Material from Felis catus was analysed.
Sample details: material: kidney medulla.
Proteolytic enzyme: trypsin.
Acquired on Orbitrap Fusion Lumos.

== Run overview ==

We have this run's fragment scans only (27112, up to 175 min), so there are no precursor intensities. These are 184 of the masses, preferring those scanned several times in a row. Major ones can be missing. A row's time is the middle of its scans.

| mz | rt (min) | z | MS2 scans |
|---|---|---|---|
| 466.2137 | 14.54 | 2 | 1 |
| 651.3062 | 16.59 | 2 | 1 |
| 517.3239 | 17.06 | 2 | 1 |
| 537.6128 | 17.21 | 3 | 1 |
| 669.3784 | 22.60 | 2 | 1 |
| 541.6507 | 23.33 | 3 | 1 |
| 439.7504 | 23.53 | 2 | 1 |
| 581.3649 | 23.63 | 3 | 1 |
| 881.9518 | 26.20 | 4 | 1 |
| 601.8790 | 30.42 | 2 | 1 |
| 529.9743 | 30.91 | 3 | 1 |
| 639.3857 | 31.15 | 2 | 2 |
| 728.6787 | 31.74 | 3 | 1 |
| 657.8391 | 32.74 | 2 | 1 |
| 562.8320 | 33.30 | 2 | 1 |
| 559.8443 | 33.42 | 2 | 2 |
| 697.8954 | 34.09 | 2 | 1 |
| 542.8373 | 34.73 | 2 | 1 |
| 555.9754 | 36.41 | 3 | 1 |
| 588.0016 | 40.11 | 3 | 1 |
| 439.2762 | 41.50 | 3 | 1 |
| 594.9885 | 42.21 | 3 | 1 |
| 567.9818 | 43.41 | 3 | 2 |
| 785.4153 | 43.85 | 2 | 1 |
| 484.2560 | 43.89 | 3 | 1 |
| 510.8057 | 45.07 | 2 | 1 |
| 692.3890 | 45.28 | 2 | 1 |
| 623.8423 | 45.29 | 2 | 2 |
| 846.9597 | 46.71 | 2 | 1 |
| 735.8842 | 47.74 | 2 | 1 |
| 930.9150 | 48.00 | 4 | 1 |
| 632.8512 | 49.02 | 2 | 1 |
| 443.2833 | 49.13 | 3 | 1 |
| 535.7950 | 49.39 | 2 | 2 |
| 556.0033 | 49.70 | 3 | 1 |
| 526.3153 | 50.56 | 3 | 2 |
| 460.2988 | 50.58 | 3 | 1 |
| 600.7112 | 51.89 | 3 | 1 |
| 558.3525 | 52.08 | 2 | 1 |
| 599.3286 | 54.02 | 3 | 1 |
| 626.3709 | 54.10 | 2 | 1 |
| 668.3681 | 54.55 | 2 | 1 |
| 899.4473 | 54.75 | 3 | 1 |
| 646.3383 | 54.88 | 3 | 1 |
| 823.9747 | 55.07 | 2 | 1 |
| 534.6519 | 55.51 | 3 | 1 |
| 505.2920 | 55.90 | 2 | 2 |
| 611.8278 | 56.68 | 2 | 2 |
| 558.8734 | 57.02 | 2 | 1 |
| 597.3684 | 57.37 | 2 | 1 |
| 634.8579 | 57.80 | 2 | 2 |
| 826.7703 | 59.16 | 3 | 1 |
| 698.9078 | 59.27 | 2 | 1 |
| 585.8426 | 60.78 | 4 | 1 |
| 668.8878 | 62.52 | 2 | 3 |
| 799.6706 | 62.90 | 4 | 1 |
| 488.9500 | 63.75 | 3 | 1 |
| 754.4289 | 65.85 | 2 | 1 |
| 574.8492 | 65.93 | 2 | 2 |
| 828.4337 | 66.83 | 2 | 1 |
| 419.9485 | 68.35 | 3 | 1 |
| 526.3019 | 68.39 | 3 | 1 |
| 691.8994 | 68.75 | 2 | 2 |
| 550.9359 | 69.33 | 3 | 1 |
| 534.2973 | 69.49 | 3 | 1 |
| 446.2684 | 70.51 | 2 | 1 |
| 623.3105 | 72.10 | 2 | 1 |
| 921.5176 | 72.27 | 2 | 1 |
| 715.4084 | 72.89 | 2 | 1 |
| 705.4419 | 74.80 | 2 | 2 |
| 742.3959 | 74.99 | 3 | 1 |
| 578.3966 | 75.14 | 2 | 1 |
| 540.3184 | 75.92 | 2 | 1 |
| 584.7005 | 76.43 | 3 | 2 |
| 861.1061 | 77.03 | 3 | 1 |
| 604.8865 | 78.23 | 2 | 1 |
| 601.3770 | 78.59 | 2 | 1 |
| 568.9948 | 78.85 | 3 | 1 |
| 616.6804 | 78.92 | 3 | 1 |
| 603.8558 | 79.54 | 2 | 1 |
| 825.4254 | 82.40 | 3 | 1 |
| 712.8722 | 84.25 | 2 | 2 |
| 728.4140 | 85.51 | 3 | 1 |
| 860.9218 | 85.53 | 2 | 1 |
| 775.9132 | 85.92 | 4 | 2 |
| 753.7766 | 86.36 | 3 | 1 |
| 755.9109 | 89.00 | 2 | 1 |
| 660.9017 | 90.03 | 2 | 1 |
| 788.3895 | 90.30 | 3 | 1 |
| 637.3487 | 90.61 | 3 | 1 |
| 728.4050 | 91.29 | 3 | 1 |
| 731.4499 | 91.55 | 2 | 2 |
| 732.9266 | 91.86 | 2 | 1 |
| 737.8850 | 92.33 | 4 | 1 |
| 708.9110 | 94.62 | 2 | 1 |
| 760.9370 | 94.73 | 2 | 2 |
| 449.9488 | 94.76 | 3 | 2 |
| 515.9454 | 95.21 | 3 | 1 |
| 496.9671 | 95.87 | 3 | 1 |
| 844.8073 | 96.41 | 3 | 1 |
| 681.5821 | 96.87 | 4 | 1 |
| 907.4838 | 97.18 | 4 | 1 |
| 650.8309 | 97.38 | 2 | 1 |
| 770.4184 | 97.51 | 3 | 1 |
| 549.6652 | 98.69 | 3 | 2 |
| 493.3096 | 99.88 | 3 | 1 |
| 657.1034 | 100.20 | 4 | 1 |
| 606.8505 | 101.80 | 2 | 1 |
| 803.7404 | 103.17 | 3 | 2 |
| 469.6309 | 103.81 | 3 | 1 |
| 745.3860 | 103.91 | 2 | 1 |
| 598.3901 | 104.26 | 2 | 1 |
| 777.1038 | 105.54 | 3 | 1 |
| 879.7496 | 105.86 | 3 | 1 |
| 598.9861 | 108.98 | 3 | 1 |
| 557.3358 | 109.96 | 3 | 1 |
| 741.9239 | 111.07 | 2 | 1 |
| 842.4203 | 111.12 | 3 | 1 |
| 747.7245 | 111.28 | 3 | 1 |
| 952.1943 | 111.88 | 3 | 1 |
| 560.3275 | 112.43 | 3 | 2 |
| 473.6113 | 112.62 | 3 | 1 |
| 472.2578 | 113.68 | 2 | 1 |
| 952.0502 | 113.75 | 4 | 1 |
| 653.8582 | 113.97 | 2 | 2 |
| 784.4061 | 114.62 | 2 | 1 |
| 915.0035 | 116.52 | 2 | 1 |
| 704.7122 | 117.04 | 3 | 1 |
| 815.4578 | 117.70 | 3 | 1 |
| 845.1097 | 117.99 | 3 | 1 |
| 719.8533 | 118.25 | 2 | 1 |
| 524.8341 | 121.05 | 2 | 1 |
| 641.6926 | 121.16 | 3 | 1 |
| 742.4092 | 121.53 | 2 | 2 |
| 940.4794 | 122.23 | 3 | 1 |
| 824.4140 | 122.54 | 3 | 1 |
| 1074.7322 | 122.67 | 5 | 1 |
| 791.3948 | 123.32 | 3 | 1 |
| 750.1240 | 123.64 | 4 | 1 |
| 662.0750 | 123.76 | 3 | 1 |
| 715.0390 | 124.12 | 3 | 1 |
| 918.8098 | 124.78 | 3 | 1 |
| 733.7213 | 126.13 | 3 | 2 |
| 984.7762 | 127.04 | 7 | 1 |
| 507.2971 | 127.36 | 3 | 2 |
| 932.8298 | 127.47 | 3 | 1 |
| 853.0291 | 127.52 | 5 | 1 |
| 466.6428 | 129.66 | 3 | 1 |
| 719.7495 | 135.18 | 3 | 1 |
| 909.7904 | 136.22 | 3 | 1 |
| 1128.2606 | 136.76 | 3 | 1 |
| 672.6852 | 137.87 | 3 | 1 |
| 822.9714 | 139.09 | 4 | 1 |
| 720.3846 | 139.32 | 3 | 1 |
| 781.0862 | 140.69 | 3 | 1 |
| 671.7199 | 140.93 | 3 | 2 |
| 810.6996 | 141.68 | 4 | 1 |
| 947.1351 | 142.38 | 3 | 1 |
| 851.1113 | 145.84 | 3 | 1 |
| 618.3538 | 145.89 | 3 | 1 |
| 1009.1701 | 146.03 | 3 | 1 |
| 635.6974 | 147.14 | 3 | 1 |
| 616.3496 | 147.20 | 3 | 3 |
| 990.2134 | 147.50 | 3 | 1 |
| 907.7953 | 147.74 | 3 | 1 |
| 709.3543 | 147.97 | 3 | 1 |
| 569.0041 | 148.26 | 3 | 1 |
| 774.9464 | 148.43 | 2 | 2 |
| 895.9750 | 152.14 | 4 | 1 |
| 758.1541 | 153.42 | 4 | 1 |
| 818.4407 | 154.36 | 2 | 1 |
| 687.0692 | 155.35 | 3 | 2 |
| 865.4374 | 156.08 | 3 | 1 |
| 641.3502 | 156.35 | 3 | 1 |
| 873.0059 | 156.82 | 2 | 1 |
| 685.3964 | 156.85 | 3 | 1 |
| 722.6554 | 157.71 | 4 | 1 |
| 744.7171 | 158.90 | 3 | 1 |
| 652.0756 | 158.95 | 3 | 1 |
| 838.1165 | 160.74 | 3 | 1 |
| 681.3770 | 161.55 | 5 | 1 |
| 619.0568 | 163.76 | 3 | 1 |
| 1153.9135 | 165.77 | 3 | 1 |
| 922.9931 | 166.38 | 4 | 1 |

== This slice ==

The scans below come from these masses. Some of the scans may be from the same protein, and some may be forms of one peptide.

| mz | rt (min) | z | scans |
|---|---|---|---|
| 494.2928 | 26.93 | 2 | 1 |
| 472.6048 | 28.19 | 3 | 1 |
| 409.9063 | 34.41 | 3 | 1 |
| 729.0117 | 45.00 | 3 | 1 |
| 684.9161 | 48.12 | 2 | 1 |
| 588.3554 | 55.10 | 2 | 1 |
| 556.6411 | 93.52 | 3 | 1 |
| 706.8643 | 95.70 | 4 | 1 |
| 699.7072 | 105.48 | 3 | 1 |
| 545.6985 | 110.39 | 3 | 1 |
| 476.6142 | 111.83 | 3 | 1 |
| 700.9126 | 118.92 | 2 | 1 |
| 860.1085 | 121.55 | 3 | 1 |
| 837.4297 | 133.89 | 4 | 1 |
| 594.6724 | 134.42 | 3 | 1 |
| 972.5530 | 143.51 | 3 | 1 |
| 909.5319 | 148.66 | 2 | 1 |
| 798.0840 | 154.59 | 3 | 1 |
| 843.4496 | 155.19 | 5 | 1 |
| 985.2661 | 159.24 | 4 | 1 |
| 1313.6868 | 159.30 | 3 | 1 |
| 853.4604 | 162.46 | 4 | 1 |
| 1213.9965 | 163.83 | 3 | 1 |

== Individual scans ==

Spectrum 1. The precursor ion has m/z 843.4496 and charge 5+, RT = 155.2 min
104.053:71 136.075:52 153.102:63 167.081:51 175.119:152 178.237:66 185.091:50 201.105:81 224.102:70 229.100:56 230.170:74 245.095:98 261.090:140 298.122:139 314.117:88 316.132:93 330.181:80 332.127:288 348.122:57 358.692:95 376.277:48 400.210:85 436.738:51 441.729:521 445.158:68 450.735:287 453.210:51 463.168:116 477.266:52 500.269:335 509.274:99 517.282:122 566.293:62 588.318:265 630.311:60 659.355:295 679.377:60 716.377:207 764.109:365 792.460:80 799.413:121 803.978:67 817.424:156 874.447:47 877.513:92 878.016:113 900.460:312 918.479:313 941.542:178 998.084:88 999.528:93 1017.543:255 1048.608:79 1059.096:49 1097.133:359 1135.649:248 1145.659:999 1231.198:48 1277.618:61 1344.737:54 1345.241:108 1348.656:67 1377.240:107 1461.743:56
Peaks accounted for: 1145.659 (y17++), 764.109 (y17+++), 1097.133 (y16++), 918.479 (b8+), 900.460 (b8-H2O+), 659.355 (b5+), 332.127 (internal-MEA), 588.318 (b4+), 1017.543 (b9+), 1135.649 (y9+), 716.377 (b6+), 941.542 (y13++), 817.424 (b7+), 175.119 (y1+), 261.090 (internal-ME), 298.122 (internal-PMS-H2O), 517.282 (b3+), 799.413 (b7-H2O+), 463.168 (internal-PMSM[+15.9949]), 878.016 (y12++ isotope), 245.095 (internal-M[+15.9949]P), 999.528 (b9-H2O+), 316.132 (internal-PMS), 877.513 (y12++), 314.117 (internal-MEA-H2O), 998.084 (y14++), 201.105 (internal-PM-CO), 792.460 (y6+), 1048.608 (y15++), 230.170 (intact tag), 104.053 (Imm-M), 803.978 (y11++), 1348.656 (b12+), 566.293 (y4+), 1277.618 (b11+), 679.377 (y5+), 229.100 (internal-PM), 1461.743 (b13+), 136.075 (Imm-Y), 453.210 (y3+)
Putative peptide: [+229.1629]-GTEAAGTTVMEAIPMSM[+15.9949]PPTIQFNK[+229.1629]PFVIILYDR - 0.55 or [+229.1629]-GTEAAGTTVMEAIPM[+15.9949]SMPPTIQFNK[+229.1629]PFVIILYDR - 0.45

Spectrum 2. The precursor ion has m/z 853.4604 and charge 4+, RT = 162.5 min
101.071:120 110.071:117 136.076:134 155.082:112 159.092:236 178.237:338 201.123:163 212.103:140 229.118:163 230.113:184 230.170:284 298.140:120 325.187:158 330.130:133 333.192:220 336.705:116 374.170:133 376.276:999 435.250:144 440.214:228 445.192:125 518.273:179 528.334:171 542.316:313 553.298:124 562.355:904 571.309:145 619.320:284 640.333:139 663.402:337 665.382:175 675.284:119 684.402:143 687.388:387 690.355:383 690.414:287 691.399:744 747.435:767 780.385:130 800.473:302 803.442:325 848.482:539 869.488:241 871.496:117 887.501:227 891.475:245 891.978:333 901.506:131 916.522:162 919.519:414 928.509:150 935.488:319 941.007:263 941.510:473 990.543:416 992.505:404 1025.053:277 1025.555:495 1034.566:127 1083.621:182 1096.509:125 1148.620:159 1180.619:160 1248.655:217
Peaks accounted for: 376.276 (y1+), 562.355 (y2+), 747.435 (y4+), 848.482 (y5+), 919.519 (y6+), 690.414 (y3+), 230.170 (intact tag), 159.092 (Imm-W), 440.214 (b5-H2O+), 230.113 (b3+), 325.187 (b4-H2O+), 571.309 (b6+), 212.103 (b3-H2O+), 640.333 (b7-H2O+), 330.130 (internal-EEA), 901.506 (y6-H2O+), 445.192 (internal-SVEE), 553.298 (b6-H2O+), 101.071 (a2+), 871.496 (y14-H2O++), 110.071 (Imm-H)
Putative peptide: AGTLDLSLTVQGMQHVVSVEEALLATGQWK[+229.1629] - 0.90

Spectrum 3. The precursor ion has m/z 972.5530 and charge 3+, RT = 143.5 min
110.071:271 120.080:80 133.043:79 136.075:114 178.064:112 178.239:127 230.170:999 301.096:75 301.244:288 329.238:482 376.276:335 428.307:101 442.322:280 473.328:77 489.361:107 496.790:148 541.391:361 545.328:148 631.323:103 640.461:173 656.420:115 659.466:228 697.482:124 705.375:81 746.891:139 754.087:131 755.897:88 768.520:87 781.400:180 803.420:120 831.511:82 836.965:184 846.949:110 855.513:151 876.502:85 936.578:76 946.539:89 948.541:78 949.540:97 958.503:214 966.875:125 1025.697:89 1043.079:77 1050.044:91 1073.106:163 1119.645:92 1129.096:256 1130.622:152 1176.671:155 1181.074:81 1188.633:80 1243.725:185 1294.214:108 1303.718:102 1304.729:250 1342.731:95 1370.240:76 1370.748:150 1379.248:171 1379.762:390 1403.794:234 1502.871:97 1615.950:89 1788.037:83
Peaks accounted for: 230.170 (intact tag), 329.238 (b1+), 541.391 (b3+), 376.276 (y1+), 301.244 (a1+), 1129.096 (b15++), 659.466 (y4+), 1243.725 (b7+), 836.965 (y12++), 1073.106 (y14++), 1130.622 (y15++), 966.875 (prec-NH3+++), 656.420 (b4+), 136.075 (Imm-Y), 1294.214 (y18++), 428.307 (b2+), 946.539 (y7+), 831.511 (y6+), 120.080 (Imm-F), 1043.079 (b13++)
Putative peptide: [+229.1629]-VVLDDK[+229.1629]DYFLFRDGDILGK[+229.1629] - 0.98

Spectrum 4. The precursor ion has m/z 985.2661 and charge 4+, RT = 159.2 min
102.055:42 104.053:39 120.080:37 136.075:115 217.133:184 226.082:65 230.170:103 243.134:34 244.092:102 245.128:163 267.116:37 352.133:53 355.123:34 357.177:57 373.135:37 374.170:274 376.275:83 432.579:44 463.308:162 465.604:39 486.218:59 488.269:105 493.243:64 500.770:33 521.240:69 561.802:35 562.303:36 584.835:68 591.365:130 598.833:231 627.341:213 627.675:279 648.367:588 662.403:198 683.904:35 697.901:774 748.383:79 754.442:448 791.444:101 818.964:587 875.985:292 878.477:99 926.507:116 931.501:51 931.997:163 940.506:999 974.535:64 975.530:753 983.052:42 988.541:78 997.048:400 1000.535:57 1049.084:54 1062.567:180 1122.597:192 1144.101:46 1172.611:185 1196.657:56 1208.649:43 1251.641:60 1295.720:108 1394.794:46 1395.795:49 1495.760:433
Peaks accounted for: 940.506 (b15++), 697.901 (b11++), 975.530 (y7+), 648.367 (b10++), 818.964 (b13++), 754.442 (b12++), 1495.760 (y11+), 997.048 (b16++), 875.985 (b14++), 374.170 (internal-PFE), 598.833 (b9++), 662.403 (y4+), 1122.597 (y8+), 1172.611 (b19++), 217.133 (internal-PF-CO), 1062.567 (b17++), 245.128 (internal-PF), 931.997 (b15-NH3++), 463.308 (y2+), 591.365 (y3+), 136.075 (Imm-Y), 1295.720 (b10+), 488.269 (y7++), 230.170 (intact tag), 244.092 (internal-EN), 791.444 (y5+), 878.477 (y6+), 376.275 (y1+), 748.383 (y11++), 988.541 (b16-NH3++), 521.240 (internal-PFEF), 226.082 (internal-EN-H2O), 1251.641 (y9+), 486.218 (internal-LENE), 1000.535 (b7+), 357.177 (internal-LEN), 1196.657 (b9+), 352.133 (internal-MYG), 931.501 (b15-H2O++), 1395.795 (b11+ isotope), 1394.794 (b11+), 1144.101 (b18++), 102.055 (Imm-E), 104.053 (Imm-M), 373.135 (internal-ENE), 120.080 (Imm-F), 562.303 (y8++ isotope), 561.802 (y8++), 243.134 (internal-LE), 355.123 (internal-ENE-H2O), 500.770 (b7++)
Putative peptide: [+229.1629]-SAIRDNNPVVVLENELMYGVPFEFPSEAQSK[+229.1629] - 0.99

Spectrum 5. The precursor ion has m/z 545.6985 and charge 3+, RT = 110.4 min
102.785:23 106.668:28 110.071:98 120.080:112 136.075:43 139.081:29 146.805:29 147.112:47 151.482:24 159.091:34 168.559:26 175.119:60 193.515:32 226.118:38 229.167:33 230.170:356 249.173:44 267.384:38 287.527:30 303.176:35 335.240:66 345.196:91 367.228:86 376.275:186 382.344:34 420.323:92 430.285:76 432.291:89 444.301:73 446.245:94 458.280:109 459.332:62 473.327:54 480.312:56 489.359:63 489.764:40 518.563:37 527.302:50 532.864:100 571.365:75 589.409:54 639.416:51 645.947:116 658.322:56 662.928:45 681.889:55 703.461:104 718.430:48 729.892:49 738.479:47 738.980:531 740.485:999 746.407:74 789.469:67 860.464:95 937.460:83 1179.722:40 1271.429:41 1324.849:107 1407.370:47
Peaks accounted for: 230.170 (intact tag), 376.275 (y1+), 645.947 (y7++), 120.080 (Imm-F), 458.280 (b2+), 532.864 (y5++), 345.196 (b1+), 430.285 (a2+), 571.365 (b3+), 789.469 (b5+), 459.332 (y4++), 589.409 (y6++), 718.430 (b4+)
Putative peptide: [+229.1629]-DIIFAIK[+229.1629]K[+229.1629] - 0.98

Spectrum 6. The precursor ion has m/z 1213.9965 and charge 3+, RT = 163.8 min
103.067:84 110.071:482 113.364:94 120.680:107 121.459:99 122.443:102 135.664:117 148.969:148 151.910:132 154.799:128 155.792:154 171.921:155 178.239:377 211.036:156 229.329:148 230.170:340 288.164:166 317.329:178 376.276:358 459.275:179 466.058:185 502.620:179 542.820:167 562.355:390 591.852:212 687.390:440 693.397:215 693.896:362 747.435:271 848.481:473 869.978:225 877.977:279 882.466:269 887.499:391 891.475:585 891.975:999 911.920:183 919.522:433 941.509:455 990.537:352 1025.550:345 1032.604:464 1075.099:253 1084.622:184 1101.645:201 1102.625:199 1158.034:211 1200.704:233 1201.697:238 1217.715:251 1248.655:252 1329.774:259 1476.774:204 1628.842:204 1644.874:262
Against scan 2, the neutral mass is about 229.16 Da heavier. The peaks in common include that scan's y1+, y2+, y4+, y5+ and y6+. Shifted by that mass: scan 2's b3+ to 459.275.
Peaks accounted for: 891.975 (b15++ isotope), 891.475 (b15++), 110.071 (Imm-H), 848.481 (y5+), 1032.604 (y7+), 687.390 (b5+), 919.522 (y6+), 887.499 (b7+), 562.355 (y2+), 376.276 (y1+), 990.537 (b17++), 1025.550 (b18-NH3++), 230.170 (intact tag), 747.435 (y4+), 882.466 (b15-H2O++), 1644.874 (b14+), 1201.697 (b10+ isotope), 1200.704 (b10+), 1101.645 (b9+), 459.275 (b3+)
Putative peptide: [+229.1629]-AGTLDLSLTVQGMQHVVSVEEALLATGQWK[+229.1629] - 0.90

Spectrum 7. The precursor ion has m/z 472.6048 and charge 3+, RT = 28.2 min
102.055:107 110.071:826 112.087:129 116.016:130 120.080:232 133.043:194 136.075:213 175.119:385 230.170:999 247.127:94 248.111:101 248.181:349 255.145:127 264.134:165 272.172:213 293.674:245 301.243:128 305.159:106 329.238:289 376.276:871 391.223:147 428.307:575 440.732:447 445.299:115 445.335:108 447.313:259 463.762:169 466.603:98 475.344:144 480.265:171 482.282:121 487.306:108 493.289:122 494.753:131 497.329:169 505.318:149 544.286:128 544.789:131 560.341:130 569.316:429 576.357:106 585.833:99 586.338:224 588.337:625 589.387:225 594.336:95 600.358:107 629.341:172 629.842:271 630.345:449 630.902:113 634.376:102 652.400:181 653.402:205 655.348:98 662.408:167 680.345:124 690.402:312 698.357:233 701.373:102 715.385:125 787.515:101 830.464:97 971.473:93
Peaks accounted for: 230.170 (intact tag), 588.337 (b3+), 428.307 (b2+), 569.316 (y5-NH3+), 175.119 (y1+), 329.238 (b1+), 293.674 (y5++), 698.357 (y6-NH3+), 586.338 (y5+), 272.172 (y2+), 133.043 (Imm-C(cam)), 544.789 (y9++ isotope), 494.753 (y8++), 560.341 (a3+), 112.087 (Imm-R-NH3), 544.286 (y9++), 301.243 (a1+), 255.145 (y2-NH3+), 715.385 (y6+), 482.282 (y4-NH3+), 102.055 (Imm-E), 466.603 (prec-H2O+++), 830.464 (b5+), 971.473 (y8-NH3+)
Putative peptide: [+229.1629]-VVC[+57.0215]LESARPR - 0.99

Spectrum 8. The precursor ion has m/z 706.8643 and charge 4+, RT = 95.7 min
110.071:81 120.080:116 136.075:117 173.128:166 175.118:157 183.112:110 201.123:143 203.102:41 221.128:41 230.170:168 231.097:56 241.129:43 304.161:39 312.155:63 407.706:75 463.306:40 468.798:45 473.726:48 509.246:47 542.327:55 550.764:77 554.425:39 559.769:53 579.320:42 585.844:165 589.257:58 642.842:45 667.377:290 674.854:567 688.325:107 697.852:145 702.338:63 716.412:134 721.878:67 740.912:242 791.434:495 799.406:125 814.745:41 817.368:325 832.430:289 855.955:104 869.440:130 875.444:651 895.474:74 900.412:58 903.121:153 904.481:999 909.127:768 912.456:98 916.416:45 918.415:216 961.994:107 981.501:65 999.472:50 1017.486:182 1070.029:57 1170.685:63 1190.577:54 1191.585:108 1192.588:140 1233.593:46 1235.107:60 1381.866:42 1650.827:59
Peaks accounted for: 904.481 (y12++), 909.127 (y20+++), 875.444 (y19+++), 791.434 (y10++), 667.377 (y8++), 832.430 (y18+++), 740.912 (y9++), 1017.486 (b9+), 230.170 (intact tag), 173.128 (a2+), 585.844 (y7++), 175.118 (y1+), 201.123 (b2+), 799.406 (y17+++), 136.075 (Imm-Y), 120.080 (Imm-F), 183.112 (b2-H2O+), 961.994 (y13++), 855.955 (y11++), 895.474 (y12-H2O++), 312.155 (b3-H2O+), 1170.685 (y7+), 1070.029 (y15++), 231.097 (internal-TE), 542.327 (y6++), 999.472 (b9-H2O+), 509.246 (b9++), 468.798 (y5++), 579.320 (y4+), 203.102 (internal-TE-CO)
Putative peptide: VTEVTRTDDPETFYSFK[+229.1629]YQIR - 0.99

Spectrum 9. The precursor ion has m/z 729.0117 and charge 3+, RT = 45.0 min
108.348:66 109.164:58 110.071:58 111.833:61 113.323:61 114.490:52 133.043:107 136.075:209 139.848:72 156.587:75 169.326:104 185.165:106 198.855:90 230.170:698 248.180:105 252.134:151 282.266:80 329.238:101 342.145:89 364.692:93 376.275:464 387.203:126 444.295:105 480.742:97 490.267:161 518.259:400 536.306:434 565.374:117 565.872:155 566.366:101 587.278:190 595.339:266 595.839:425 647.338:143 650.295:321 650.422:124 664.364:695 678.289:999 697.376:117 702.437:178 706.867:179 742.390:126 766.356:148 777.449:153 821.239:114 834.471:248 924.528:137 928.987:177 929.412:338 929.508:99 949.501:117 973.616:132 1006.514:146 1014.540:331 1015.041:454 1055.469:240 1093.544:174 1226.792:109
Peaks accounted for: 678.289 (b4+), 230.170 (intact tag), 664.364 (y3+), 376.275 (y1+), 536.306 (y2+), 518.259 (b3+), 929.412 (b7+), 650.295 (a4+), 834.471 (y5+), 136.075 (Imm-Y), 1093.544 (y8+), 490.267 (a3+), 777.449 (y4+), 252.134 (internal-PPG), 1006.514 (y7+), 647.338 (y3-NH3+), 949.501 (y6+), 133.043 (Imm-C(cam))
Putative peptide: [+229.1629]-C[+57.0215]GAC[+57.0215]PPGYSGN[+0.9840]GIQC[+57.0215]K[+229.1629] - 0.99

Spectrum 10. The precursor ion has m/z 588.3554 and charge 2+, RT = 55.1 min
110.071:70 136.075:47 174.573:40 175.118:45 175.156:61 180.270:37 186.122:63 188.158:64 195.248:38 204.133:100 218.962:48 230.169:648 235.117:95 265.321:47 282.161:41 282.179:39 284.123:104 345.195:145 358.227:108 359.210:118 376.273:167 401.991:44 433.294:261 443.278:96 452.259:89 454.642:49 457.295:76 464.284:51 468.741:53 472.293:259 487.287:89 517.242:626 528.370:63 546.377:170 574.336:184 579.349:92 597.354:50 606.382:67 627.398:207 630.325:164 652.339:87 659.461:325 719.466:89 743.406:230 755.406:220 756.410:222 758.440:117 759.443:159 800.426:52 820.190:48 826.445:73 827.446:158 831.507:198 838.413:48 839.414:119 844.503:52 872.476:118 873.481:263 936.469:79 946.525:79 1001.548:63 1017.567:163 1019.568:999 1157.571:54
Compared with scan 3, this peptide measures about 1739.94 Da lighter. The peaks in common include scan 3's y1+, y4+ and y6+.
Peaks accounted for: 230.169 (intact tag), 517.242 (b3+), 659.461 (y4+), 433.294 (y2+), 743.406 (b5+), 831.507 (y6+), 546.377 (y3+), 376.273 (y1+), 630.325 (b4+), 345.195 (b1+), 579.349 (prec-H2O++), 528.370 (y3-H2O+), 800.426 (b6+)
Putative peptide: [+229.1629]-DGDILGK[+229.1629] - 0.99

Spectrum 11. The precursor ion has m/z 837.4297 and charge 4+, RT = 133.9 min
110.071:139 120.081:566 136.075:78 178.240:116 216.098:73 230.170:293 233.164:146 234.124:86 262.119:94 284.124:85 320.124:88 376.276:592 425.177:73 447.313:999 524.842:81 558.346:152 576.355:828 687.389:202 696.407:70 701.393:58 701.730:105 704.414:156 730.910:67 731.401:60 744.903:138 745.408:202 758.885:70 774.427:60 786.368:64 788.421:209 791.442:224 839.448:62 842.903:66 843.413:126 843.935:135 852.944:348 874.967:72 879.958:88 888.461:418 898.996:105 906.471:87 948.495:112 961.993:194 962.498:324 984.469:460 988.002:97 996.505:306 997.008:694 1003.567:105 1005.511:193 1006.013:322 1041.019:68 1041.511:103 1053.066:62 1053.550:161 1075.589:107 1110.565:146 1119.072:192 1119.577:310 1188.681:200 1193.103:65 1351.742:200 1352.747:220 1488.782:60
Peaks accounted for: 447.313 (y2+), 576.355 (y3+), 997.008 (b15-H2O++ isotope), 376.276 (y1+), 120.081 (Imm-F), 888.461 (b13++), 852.944 (b12++), 962.498 (b14++ isotope), 1006.013 (b15++ isotope), 1119.577 (b17++ isotope), 996.505 (b15-H2O++), 230.170 (intact tag), 791.442 (y5+), 1352.747 (b9+ isotope), 788.421 (b11++), 687.389 (y4-NH3+), 745.408 (b10++ isotope), 1188.681 (b8+), 1351.742 (b9+), 961.993 (b14++), 1005.511 (b15++), 1119.072 (b17++), 1053.550 (b16-NH3++), 704.414 (y4+), 558.346 (y3-H2O+), 233.164 (a2+), 1110.565 (y8+), 110.071 (Imm-H), 744.903 (b10++), 843.935 (b12-H2O++), 1075.589 (b7+), 262.119 (internal-NF), 320.124 (internal-FGD), 906.471 (y6+), 234.124 (internal-NF-CO), 136.075 (Imm-Y), 425.177 (internal-HSEA), 216.098 (internal-SQ)
Putative peptide: FLEDVK[+229.1629]NLYHSEAFSINFGDSQEAK[+229.1629] - 0.99

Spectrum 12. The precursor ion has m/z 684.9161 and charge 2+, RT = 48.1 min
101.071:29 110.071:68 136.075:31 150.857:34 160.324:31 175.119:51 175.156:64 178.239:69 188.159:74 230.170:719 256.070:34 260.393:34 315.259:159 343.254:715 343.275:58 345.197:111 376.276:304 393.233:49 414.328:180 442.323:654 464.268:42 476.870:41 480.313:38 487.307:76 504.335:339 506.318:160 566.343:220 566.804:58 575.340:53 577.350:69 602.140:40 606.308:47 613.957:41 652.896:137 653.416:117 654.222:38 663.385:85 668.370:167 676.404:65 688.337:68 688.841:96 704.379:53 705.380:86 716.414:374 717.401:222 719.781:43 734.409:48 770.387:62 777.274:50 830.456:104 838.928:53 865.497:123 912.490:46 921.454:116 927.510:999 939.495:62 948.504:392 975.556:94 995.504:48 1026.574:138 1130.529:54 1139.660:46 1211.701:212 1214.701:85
Peaks accounted for: 927.510 (y6+), 230.170 (intact tag), 343.254 (b1+), 442.323 (b2+), 716.414 (y4+), 504.335 (y2+), 376.276 (y1+), 414.328 (a2+), 315.259 (a1+), 1026.574 (y7+), 865.497 (b6+), 653.416 (b4+), 830.456 (y5+), 487.307 (y2-NH3+), 676.404 (prec-NH3++), 101.071 (Imm-Q)
Putative peptide: [+229.1629]-LVPNPDQK[+229.1629] - 0.99

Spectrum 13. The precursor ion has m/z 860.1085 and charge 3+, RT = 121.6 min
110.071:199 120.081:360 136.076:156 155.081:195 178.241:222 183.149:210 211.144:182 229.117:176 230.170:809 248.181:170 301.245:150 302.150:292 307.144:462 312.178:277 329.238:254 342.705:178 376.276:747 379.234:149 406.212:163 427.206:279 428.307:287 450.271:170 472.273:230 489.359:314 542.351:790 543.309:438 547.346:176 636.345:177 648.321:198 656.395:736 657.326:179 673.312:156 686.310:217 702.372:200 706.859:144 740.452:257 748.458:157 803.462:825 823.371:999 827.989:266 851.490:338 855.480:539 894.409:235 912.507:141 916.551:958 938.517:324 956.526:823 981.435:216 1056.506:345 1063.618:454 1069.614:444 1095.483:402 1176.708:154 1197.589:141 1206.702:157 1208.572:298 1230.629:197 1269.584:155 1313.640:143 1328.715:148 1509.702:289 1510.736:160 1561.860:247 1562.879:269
Peaks accounted for: 823.371 (y7+), 956.526 (b7+), 230.170 (intact tag), 542.351 (b3+), 855.480 (b6+), 1069.614 (b8+), 1095.483 (y10+), 120.081 (Imm-F), 938.517 (b7-H2O+), 1208.572 (y11+), 302.150 (internal-PGF), 1509.702 (y14+), 428.307 (b2+), 427.206 (y3+), 312.178 (y2+), 740.452 (b5+), 329.238 (b1+), 894.409 (y8+), 981.435 (y9+), 110.071 (Imm-H), 301.245 (a1+)
Putative peptide: [+229.1629]-VVNPTN[+0.9840]TIPGFLNSAPSPDDRH - 0.99

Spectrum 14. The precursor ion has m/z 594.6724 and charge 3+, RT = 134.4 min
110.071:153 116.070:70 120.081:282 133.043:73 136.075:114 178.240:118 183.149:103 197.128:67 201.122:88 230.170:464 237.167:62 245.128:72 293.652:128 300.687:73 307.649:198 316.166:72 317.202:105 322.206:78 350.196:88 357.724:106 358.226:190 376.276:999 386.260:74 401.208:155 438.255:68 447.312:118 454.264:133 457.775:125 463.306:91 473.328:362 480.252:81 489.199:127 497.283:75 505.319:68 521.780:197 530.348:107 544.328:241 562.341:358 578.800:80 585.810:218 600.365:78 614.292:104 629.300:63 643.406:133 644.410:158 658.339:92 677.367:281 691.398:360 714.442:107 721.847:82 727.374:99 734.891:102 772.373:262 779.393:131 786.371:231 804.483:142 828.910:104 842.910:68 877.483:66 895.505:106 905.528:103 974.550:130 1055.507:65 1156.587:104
Peaks accounted for: 376.276 (y1+), 230.170 (intact tag), 691.398 (b4+), 562.341 (y3+), 120.081 (Imm-F), 677.367 (y4+), 544.328 (b3+), 804.483 (b5+), 974.550 (b7-H2O+), 905.528 (b6+), 505.319 (y2+), 877.483 (y6+)
Putative peptide: [+229.1629]-VQSFLTSLDGEK[+229.1629] - 0.99

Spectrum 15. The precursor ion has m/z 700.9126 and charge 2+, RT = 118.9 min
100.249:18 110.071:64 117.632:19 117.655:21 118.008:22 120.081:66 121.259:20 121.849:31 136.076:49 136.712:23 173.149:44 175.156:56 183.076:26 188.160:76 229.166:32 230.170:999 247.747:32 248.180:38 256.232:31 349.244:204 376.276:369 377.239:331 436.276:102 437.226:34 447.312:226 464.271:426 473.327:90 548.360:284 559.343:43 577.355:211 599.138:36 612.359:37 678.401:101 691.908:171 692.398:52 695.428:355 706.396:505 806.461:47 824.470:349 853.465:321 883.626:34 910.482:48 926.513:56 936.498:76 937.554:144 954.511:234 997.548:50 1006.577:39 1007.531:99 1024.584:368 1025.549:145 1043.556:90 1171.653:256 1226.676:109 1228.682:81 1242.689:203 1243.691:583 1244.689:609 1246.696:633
Peaks accounted for: 230.170 (intact tag), 706.396 (b4+), 464.271 (b2+), 376.276 (y1+), 1024.584 (y7+), 695.428 (y4+), 824.470 (y5+), 377.239 (b1+), 853.465 (b5+), 548.360 (y3+), 954.511 (b6+), 447.312 (y2+), 577.355 (b3+), 349.244 (a1+), 691.908 (prec-H2O++), 1025.549 (b7+), 937.554 (y6+), 436.276 (a2+), 678.401 (y4-NH3+), 1007.531 (b7-H2O+), 936.498 (b6-H2O+), 120.081 (Imm-F), 926.513 (a6+), 692.398 (prec-NH3++), 997.548 (a7+), 806.461 (y5-H2O+), 559.343 (b3-H2O+), 1006.577 (y7-H2O+)
Putative peptide: [+229.1629]-FSIEFTAK[+229.1629] - 0.99

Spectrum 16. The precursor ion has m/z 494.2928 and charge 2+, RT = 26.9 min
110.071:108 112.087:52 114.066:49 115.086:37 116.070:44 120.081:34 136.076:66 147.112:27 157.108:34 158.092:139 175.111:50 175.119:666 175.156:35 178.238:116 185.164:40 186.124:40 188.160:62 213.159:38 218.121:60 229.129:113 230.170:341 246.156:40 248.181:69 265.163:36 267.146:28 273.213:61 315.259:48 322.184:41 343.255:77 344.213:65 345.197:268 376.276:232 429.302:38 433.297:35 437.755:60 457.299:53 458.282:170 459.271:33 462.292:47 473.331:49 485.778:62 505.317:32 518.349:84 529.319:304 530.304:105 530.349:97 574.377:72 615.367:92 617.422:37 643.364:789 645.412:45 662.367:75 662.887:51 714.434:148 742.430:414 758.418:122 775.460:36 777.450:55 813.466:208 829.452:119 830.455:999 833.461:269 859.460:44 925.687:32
Peaks accounted for: 643.364 (b4+), 175.119 (y1+), 742.430 (b5+), 230.170 (intact tag), 529.319 (b3+), 345.197 (b1+), 813.466 (b6+), 458.282 (b2+), 714.434 (a5+), 158.092 (y1-NH3+), 229.129 (y2-NH3+), 530.304 (y5+), 615.367 (a4+), 485.778 (prec-NH3++), 112.087 (Imm-R-NH3), 246.156 (y2+), 157.108 (y1-H2O+), 459.271 (y4+)
Putative peptide: [+229.1629]-DLANVAR - 0.99

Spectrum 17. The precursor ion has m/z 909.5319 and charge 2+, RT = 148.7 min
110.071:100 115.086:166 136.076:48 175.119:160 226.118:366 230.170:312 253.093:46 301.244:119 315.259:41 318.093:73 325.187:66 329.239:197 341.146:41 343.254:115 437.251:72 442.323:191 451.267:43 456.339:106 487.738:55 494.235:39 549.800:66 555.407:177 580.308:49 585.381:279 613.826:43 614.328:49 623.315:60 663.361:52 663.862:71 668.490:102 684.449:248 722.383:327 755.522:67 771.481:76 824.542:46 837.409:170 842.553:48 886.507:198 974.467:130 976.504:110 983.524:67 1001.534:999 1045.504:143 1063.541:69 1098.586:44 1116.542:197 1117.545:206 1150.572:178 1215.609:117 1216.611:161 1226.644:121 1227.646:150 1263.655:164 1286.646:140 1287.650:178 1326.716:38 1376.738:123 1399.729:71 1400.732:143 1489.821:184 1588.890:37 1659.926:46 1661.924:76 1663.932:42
Peaks accounted for: 230.170 (intact tag), 329.239 (b1+), 442.323 (b2+), 1489.821 (y13+), 1150.572 (y10+), 555.407 (b3+), 1263.655 (y11+), 175.119 (y1+), 1376.738 (y12+), 301.244 (a1+), 976.504 (y8+), 668.490 (b4+), 1063.541 (y9+), 755.522 (b5+), 580.308 (y4+), 136.076 (Imm-Y), 842.553 (b6+), 824.542 (b6-H2O+), 451.267 (y3+)
Putative peptide: [+229.1629]-VLLLSSPGLEELYR - 0.99
Probably mixed in: [+229.1629]-LLEVSDDPQVLAVAAHDVGEYVR/3 at m/z 908.82, with 437.251 (y3+), 456.339 (b2+), 585.381 (b3+), 623.315 (y5+), 684.449 (b4+), 722.383 (y6+), 771.481 (b5+), 837.409 (y7+), 886.507 (b6+), 974.467 (y8+), 1001.534 (b7+), 1045.504 (y9+), 1098.586 (b8+), 1116.542 (y10+), 1215.609 (y11+), 1226.644 (b9+), 1286.646 (y12+), 1399.729 (y13+)

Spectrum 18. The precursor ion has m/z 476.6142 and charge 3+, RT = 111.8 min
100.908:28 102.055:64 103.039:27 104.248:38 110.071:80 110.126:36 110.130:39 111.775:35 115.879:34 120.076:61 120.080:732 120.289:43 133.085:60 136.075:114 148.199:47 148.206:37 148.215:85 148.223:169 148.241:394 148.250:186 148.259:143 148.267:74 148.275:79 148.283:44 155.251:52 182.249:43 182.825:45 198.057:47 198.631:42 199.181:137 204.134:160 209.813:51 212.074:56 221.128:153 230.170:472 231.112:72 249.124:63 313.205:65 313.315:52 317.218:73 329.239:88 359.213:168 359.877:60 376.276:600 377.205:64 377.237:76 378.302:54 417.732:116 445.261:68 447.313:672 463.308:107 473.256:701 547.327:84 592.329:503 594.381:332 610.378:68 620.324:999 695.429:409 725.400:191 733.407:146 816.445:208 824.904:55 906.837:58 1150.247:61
Peaks accounted for: 620.324 (b3+), 120.080 (Imm-F), 473.256 (b2+), 447.313 (y2+), 376.276 (y1+), 592.329 (a3+), 230.170 (intact tag), 695.429 (y4+), 594.381 (y3+), 816.445 (b5-H2O+), 359.213 (b1+), 221.128 (internal-TF-CO), 733.407 (b4+), 231.112 (internal-TF-H2O), 445.261 (a2+), 102.055 (Imm-E), 249.124 (internal-TF)
Putative peptide: [+229.1629]-ENFITFAK[+229.1629] - 0.99

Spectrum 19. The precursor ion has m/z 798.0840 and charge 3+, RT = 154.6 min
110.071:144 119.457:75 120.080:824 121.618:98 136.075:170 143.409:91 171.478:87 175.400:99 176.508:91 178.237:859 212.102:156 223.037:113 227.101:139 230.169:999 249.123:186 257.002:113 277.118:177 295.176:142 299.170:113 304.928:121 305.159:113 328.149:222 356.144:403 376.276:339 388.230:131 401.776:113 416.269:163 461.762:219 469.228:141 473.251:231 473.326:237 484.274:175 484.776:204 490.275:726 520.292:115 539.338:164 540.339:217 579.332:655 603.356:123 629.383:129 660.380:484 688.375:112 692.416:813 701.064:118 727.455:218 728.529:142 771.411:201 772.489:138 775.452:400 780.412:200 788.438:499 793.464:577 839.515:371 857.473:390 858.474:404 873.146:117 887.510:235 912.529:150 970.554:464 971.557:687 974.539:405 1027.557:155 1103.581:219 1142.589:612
Peaks accounted for: 230.169 (intact tag), 120.080 (Imm-F), 692.416 (b4+), 490.275 (y4+), 579.332 (b3+), 1142.589 (b8+), 793.464 (b5+), 788.438 (y7+), 660.380 (y6+), 974.539 (y9+), 775.452 (b5-H2O+), 887.510 (y8+), 473.251 (y4-NH3+), 1103.581 (y10+), 771.411 (y7-NH3+), 249.123 (internal-TF), 277.118 (internal-FE), 136.075 (Imm-Y), 416.269 (b2+), 1027.557 (b7+), 603.356 (y5+), 299.170 (internal-QGL), 305.159 (y2-NH3+)
Putative peptide: [+229.1629]-SVYITFSDFESVQGLPAFR - 0.99

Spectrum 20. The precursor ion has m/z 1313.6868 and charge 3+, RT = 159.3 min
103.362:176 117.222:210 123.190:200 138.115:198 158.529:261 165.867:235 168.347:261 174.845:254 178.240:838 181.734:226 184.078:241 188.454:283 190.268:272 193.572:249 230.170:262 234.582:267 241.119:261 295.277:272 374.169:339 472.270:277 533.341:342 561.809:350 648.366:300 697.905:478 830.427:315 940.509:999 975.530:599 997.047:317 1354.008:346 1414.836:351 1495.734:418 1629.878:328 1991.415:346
Peaks accounted for: 940.509 (b15++), 975.530 (y7+), 697.905 (b11++), 561.809 (y8++), 374.169 (internal-PFE), 997.047 (b16++), 648.366 (b10++), 230.170 (intact tag)
Putative peptide: [+229.1629]-SAIRDNNPVVVLENELMYGVPFEFPSEAQSK[+229.1629] with an M+1 precursor - 0.60

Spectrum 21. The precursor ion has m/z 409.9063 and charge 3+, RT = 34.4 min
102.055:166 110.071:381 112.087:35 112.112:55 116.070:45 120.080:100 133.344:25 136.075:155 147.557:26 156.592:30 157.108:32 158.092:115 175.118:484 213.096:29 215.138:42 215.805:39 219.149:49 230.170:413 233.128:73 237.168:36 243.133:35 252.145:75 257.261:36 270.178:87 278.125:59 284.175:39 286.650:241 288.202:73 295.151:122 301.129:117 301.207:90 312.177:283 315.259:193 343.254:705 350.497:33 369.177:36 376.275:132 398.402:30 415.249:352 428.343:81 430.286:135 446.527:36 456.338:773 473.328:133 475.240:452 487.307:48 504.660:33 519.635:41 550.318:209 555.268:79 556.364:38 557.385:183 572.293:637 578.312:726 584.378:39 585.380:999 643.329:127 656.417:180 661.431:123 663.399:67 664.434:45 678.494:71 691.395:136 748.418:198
Peaks accounted for: 585.380 (b3+), 456.338 (b2+), 343.254 (b1+), 572.293 (y4+), 175.118 (y1+), 475.240 (y3+), 230.170 (intact tag), 110.071 (Imm-H), 312.177 (y2+), 286.650 (y4++), 315.259 (a1+), 557.385 (a3+), 656.417 (b4+), 102.055 (Imm-E), 136.075 (Imm-Y), 643.329 (y5+), 295.151 (y2-NH3+), 301.129 (internal-YH), 158.092 (y1-NH3+), 428.343 (a2+), 555.268 (y4-NH3+), 215.138 (internal-LE-CO), 243.133 (internal-LE), 112.087 (Imm-R-NH3), 157.108 (y1-H2O+), 156.592 (y2++)
Putative peptide: [+229.1629]-LLEAPYHR - 0.99

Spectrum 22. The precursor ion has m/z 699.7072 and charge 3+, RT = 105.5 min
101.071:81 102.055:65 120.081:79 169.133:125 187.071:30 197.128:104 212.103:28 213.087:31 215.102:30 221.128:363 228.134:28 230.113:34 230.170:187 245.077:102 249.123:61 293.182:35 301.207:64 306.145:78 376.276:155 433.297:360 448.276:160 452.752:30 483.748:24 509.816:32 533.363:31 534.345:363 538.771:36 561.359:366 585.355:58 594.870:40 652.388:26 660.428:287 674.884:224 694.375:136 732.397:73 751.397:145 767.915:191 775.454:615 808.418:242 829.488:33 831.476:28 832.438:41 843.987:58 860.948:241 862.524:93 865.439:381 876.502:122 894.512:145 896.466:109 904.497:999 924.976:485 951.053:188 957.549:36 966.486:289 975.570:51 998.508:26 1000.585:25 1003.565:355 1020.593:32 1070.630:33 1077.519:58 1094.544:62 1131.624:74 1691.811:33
Peaks accounted for: none
Putative peptide: no reliable match

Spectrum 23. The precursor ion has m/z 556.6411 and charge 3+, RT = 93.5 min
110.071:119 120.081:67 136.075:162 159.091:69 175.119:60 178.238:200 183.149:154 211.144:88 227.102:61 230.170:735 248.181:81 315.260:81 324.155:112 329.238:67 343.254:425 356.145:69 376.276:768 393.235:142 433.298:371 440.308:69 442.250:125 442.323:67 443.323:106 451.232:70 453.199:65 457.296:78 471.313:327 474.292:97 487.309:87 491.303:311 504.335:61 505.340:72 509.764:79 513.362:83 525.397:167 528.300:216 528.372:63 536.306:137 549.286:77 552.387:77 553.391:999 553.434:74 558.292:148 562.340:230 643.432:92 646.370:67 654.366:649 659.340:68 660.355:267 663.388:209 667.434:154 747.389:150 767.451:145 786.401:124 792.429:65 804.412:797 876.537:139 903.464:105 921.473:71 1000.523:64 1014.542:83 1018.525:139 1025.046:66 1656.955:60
Peaks accounted for: 804.412 (b6+), 376.276 (y1+), 230.170 (intact tag), 654.366 (y3+), 343.254 (b1+), 491.303 (y2+), 660.355 (b4+), 136.075 (Imm-Y), 747.389 (b5+), 767.451 (y4+), 786.401 (b6-H2O+), 474.292 (b2+), 1014.542 (b8+), 315.260 (a1+)
Putative peptide: [+229.1629]-IMADSGPIYDK[+229.1629] - 0.99
Probably mixed in: [+229.1629]-LPLPPEETEGK[+229.1629]/3 at m/z 556.66, with 433.298 (y2+), 440.308 (b2+), 553.391 (b3+), 562.340 (y3+), 663.388 (y4+), 792.429 (y5+), 876.537 (b6+), 921.473 (y6+), 1018.525 (y7+)

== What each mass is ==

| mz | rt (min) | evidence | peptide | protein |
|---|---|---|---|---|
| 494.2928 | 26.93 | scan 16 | [+229.1629]-DLANVAR | THBS1 |
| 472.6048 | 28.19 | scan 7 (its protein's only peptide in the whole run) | [+229.1629]-VVC[+57.0215]LESARPR | LEMD2 (rests on one peptide) |
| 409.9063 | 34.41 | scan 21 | [+229.1629]-LLEAPYHR | SELENOO |
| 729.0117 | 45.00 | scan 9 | [+229.1629]-C[+57.0215]GAC[+57.0215]PPGYSGN[+0.9840]GIQC[+57.0215]K[+229.1629] | THBS1 |
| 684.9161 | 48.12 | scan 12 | [+229.1629]-LVPNPDQK[+229.1629] | THBS1 |
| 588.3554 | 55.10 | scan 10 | [+229.1629]-DGDILGK[+229.1629] | 10 kDa heat shock protein, mitochondrial (A0ABI7YC17) |
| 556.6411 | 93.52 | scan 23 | [+229.1629]-IMADSGPIYDK[+229.1629] | THBS1 |
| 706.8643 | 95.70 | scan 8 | VTEVTRTDDPETFYSFK[+229.1629]YQIR | KNG1 |
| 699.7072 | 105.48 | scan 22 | unknown | - |
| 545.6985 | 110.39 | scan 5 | [+229.1629]-DIIFAIK[+229.1629]K[+229.1629] | PDHB |
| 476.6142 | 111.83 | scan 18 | [+229.1629]-ENFITFAK[+229.1629] | Lipocalin/cytosolic fatty-acid binding domain-containing protein (A0ABI7YJ76) |
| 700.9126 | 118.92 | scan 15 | [+229.1629]-FSIEFTAK[+229.1629] | KNG1 |
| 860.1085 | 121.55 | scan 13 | [+229.1629]-VVNPTN[+0.9840]TIPGFLNSAPSPDDRH | SERPINA4 |
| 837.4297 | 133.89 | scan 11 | FLEDVK[+229.1629]NLYHSEAFSINFGDSQEAK[+229.1629] | SERPINA4 |
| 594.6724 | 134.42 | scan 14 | [+229.1629]-VQSFLTSLDGEK[+229.1629] | FAM114A1 |
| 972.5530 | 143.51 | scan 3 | [+229.1629]-VVLDDK[+229.1629]DYFLFRDGDILGK[+229.1629] | 10 kDa heat shock protein, mitochondrial (A0ABI7YC17) |
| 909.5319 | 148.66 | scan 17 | [+229.1629]-VLLLSSPGLEELYR | CCAR2 |
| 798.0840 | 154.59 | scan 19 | [+229.1629]-SVYITFSDFESVQGLPAFR | SCARB2 |
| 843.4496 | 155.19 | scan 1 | [+229.1629]-GTEAAGTTVMEAIPMSM[+15.9949]PPTIQFNK[+229.1629]PFVIILYDR (site uncertain) | SERPINA4 |
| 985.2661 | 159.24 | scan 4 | [+229.1629]-SAIRDNNPVVVLENELMYGVPFEFPSEAQSK[+229.1629] | PDHB |
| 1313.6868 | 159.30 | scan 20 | [+229.1629]-SAIRDNNPVVVLENELMYGVPFEFPSEAQSK[+229.1629] with an M+1 precursor (uncertain) | PDHB, if the peptide is right |
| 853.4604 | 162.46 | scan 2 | AGTLDLSLTVQGMQHVVSVEEALLATGQWK[+229.1629] | THBS1 |
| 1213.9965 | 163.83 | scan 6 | [+229.1629]-AGTLDLSLTVQGMQHVVSVEEALLATGQWK[+229.1629] | THBS1 |

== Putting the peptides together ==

- Scans 1, 11 and 13: 3 peptides of Serpin domain-containing protein (SERPINA4, A0ABI7Y024). These scans cover residues 221-245, 435-468 and 479-500 of its 500 residues.
- Scans 2, 6, 9, 12, 16 and 23: 5 peptides of Thrombospondin 1 (THBS1, A0ABI7YQD1). These scans cover residues 125-154, 190-196, 572-587, 912-919 and 1131-1141 of its 1170 residues.
- Scans 3 and 10: 2 peptides of 10 kDa heat shock protein, mitochondrial (A0ABI7YC17). These scans cover residues 212-230 of its 233 residues.
- Scans 4 and 5: 2 peptides of Pyruvate dehydrogenase E1 component subunit beta (PDHB, A0ABI7YSZ8). These scans cover residues 189-219 and 348-355 of its 359 residues. Scan 20 may belong here too.
- Scans 8 and 15: 2 peptides of Cystatin kininogen-type domain-containing protein (KNG1, A0ABI7ZEX4). These scans cover residues 59-79 and 317-324 of its 644 residues.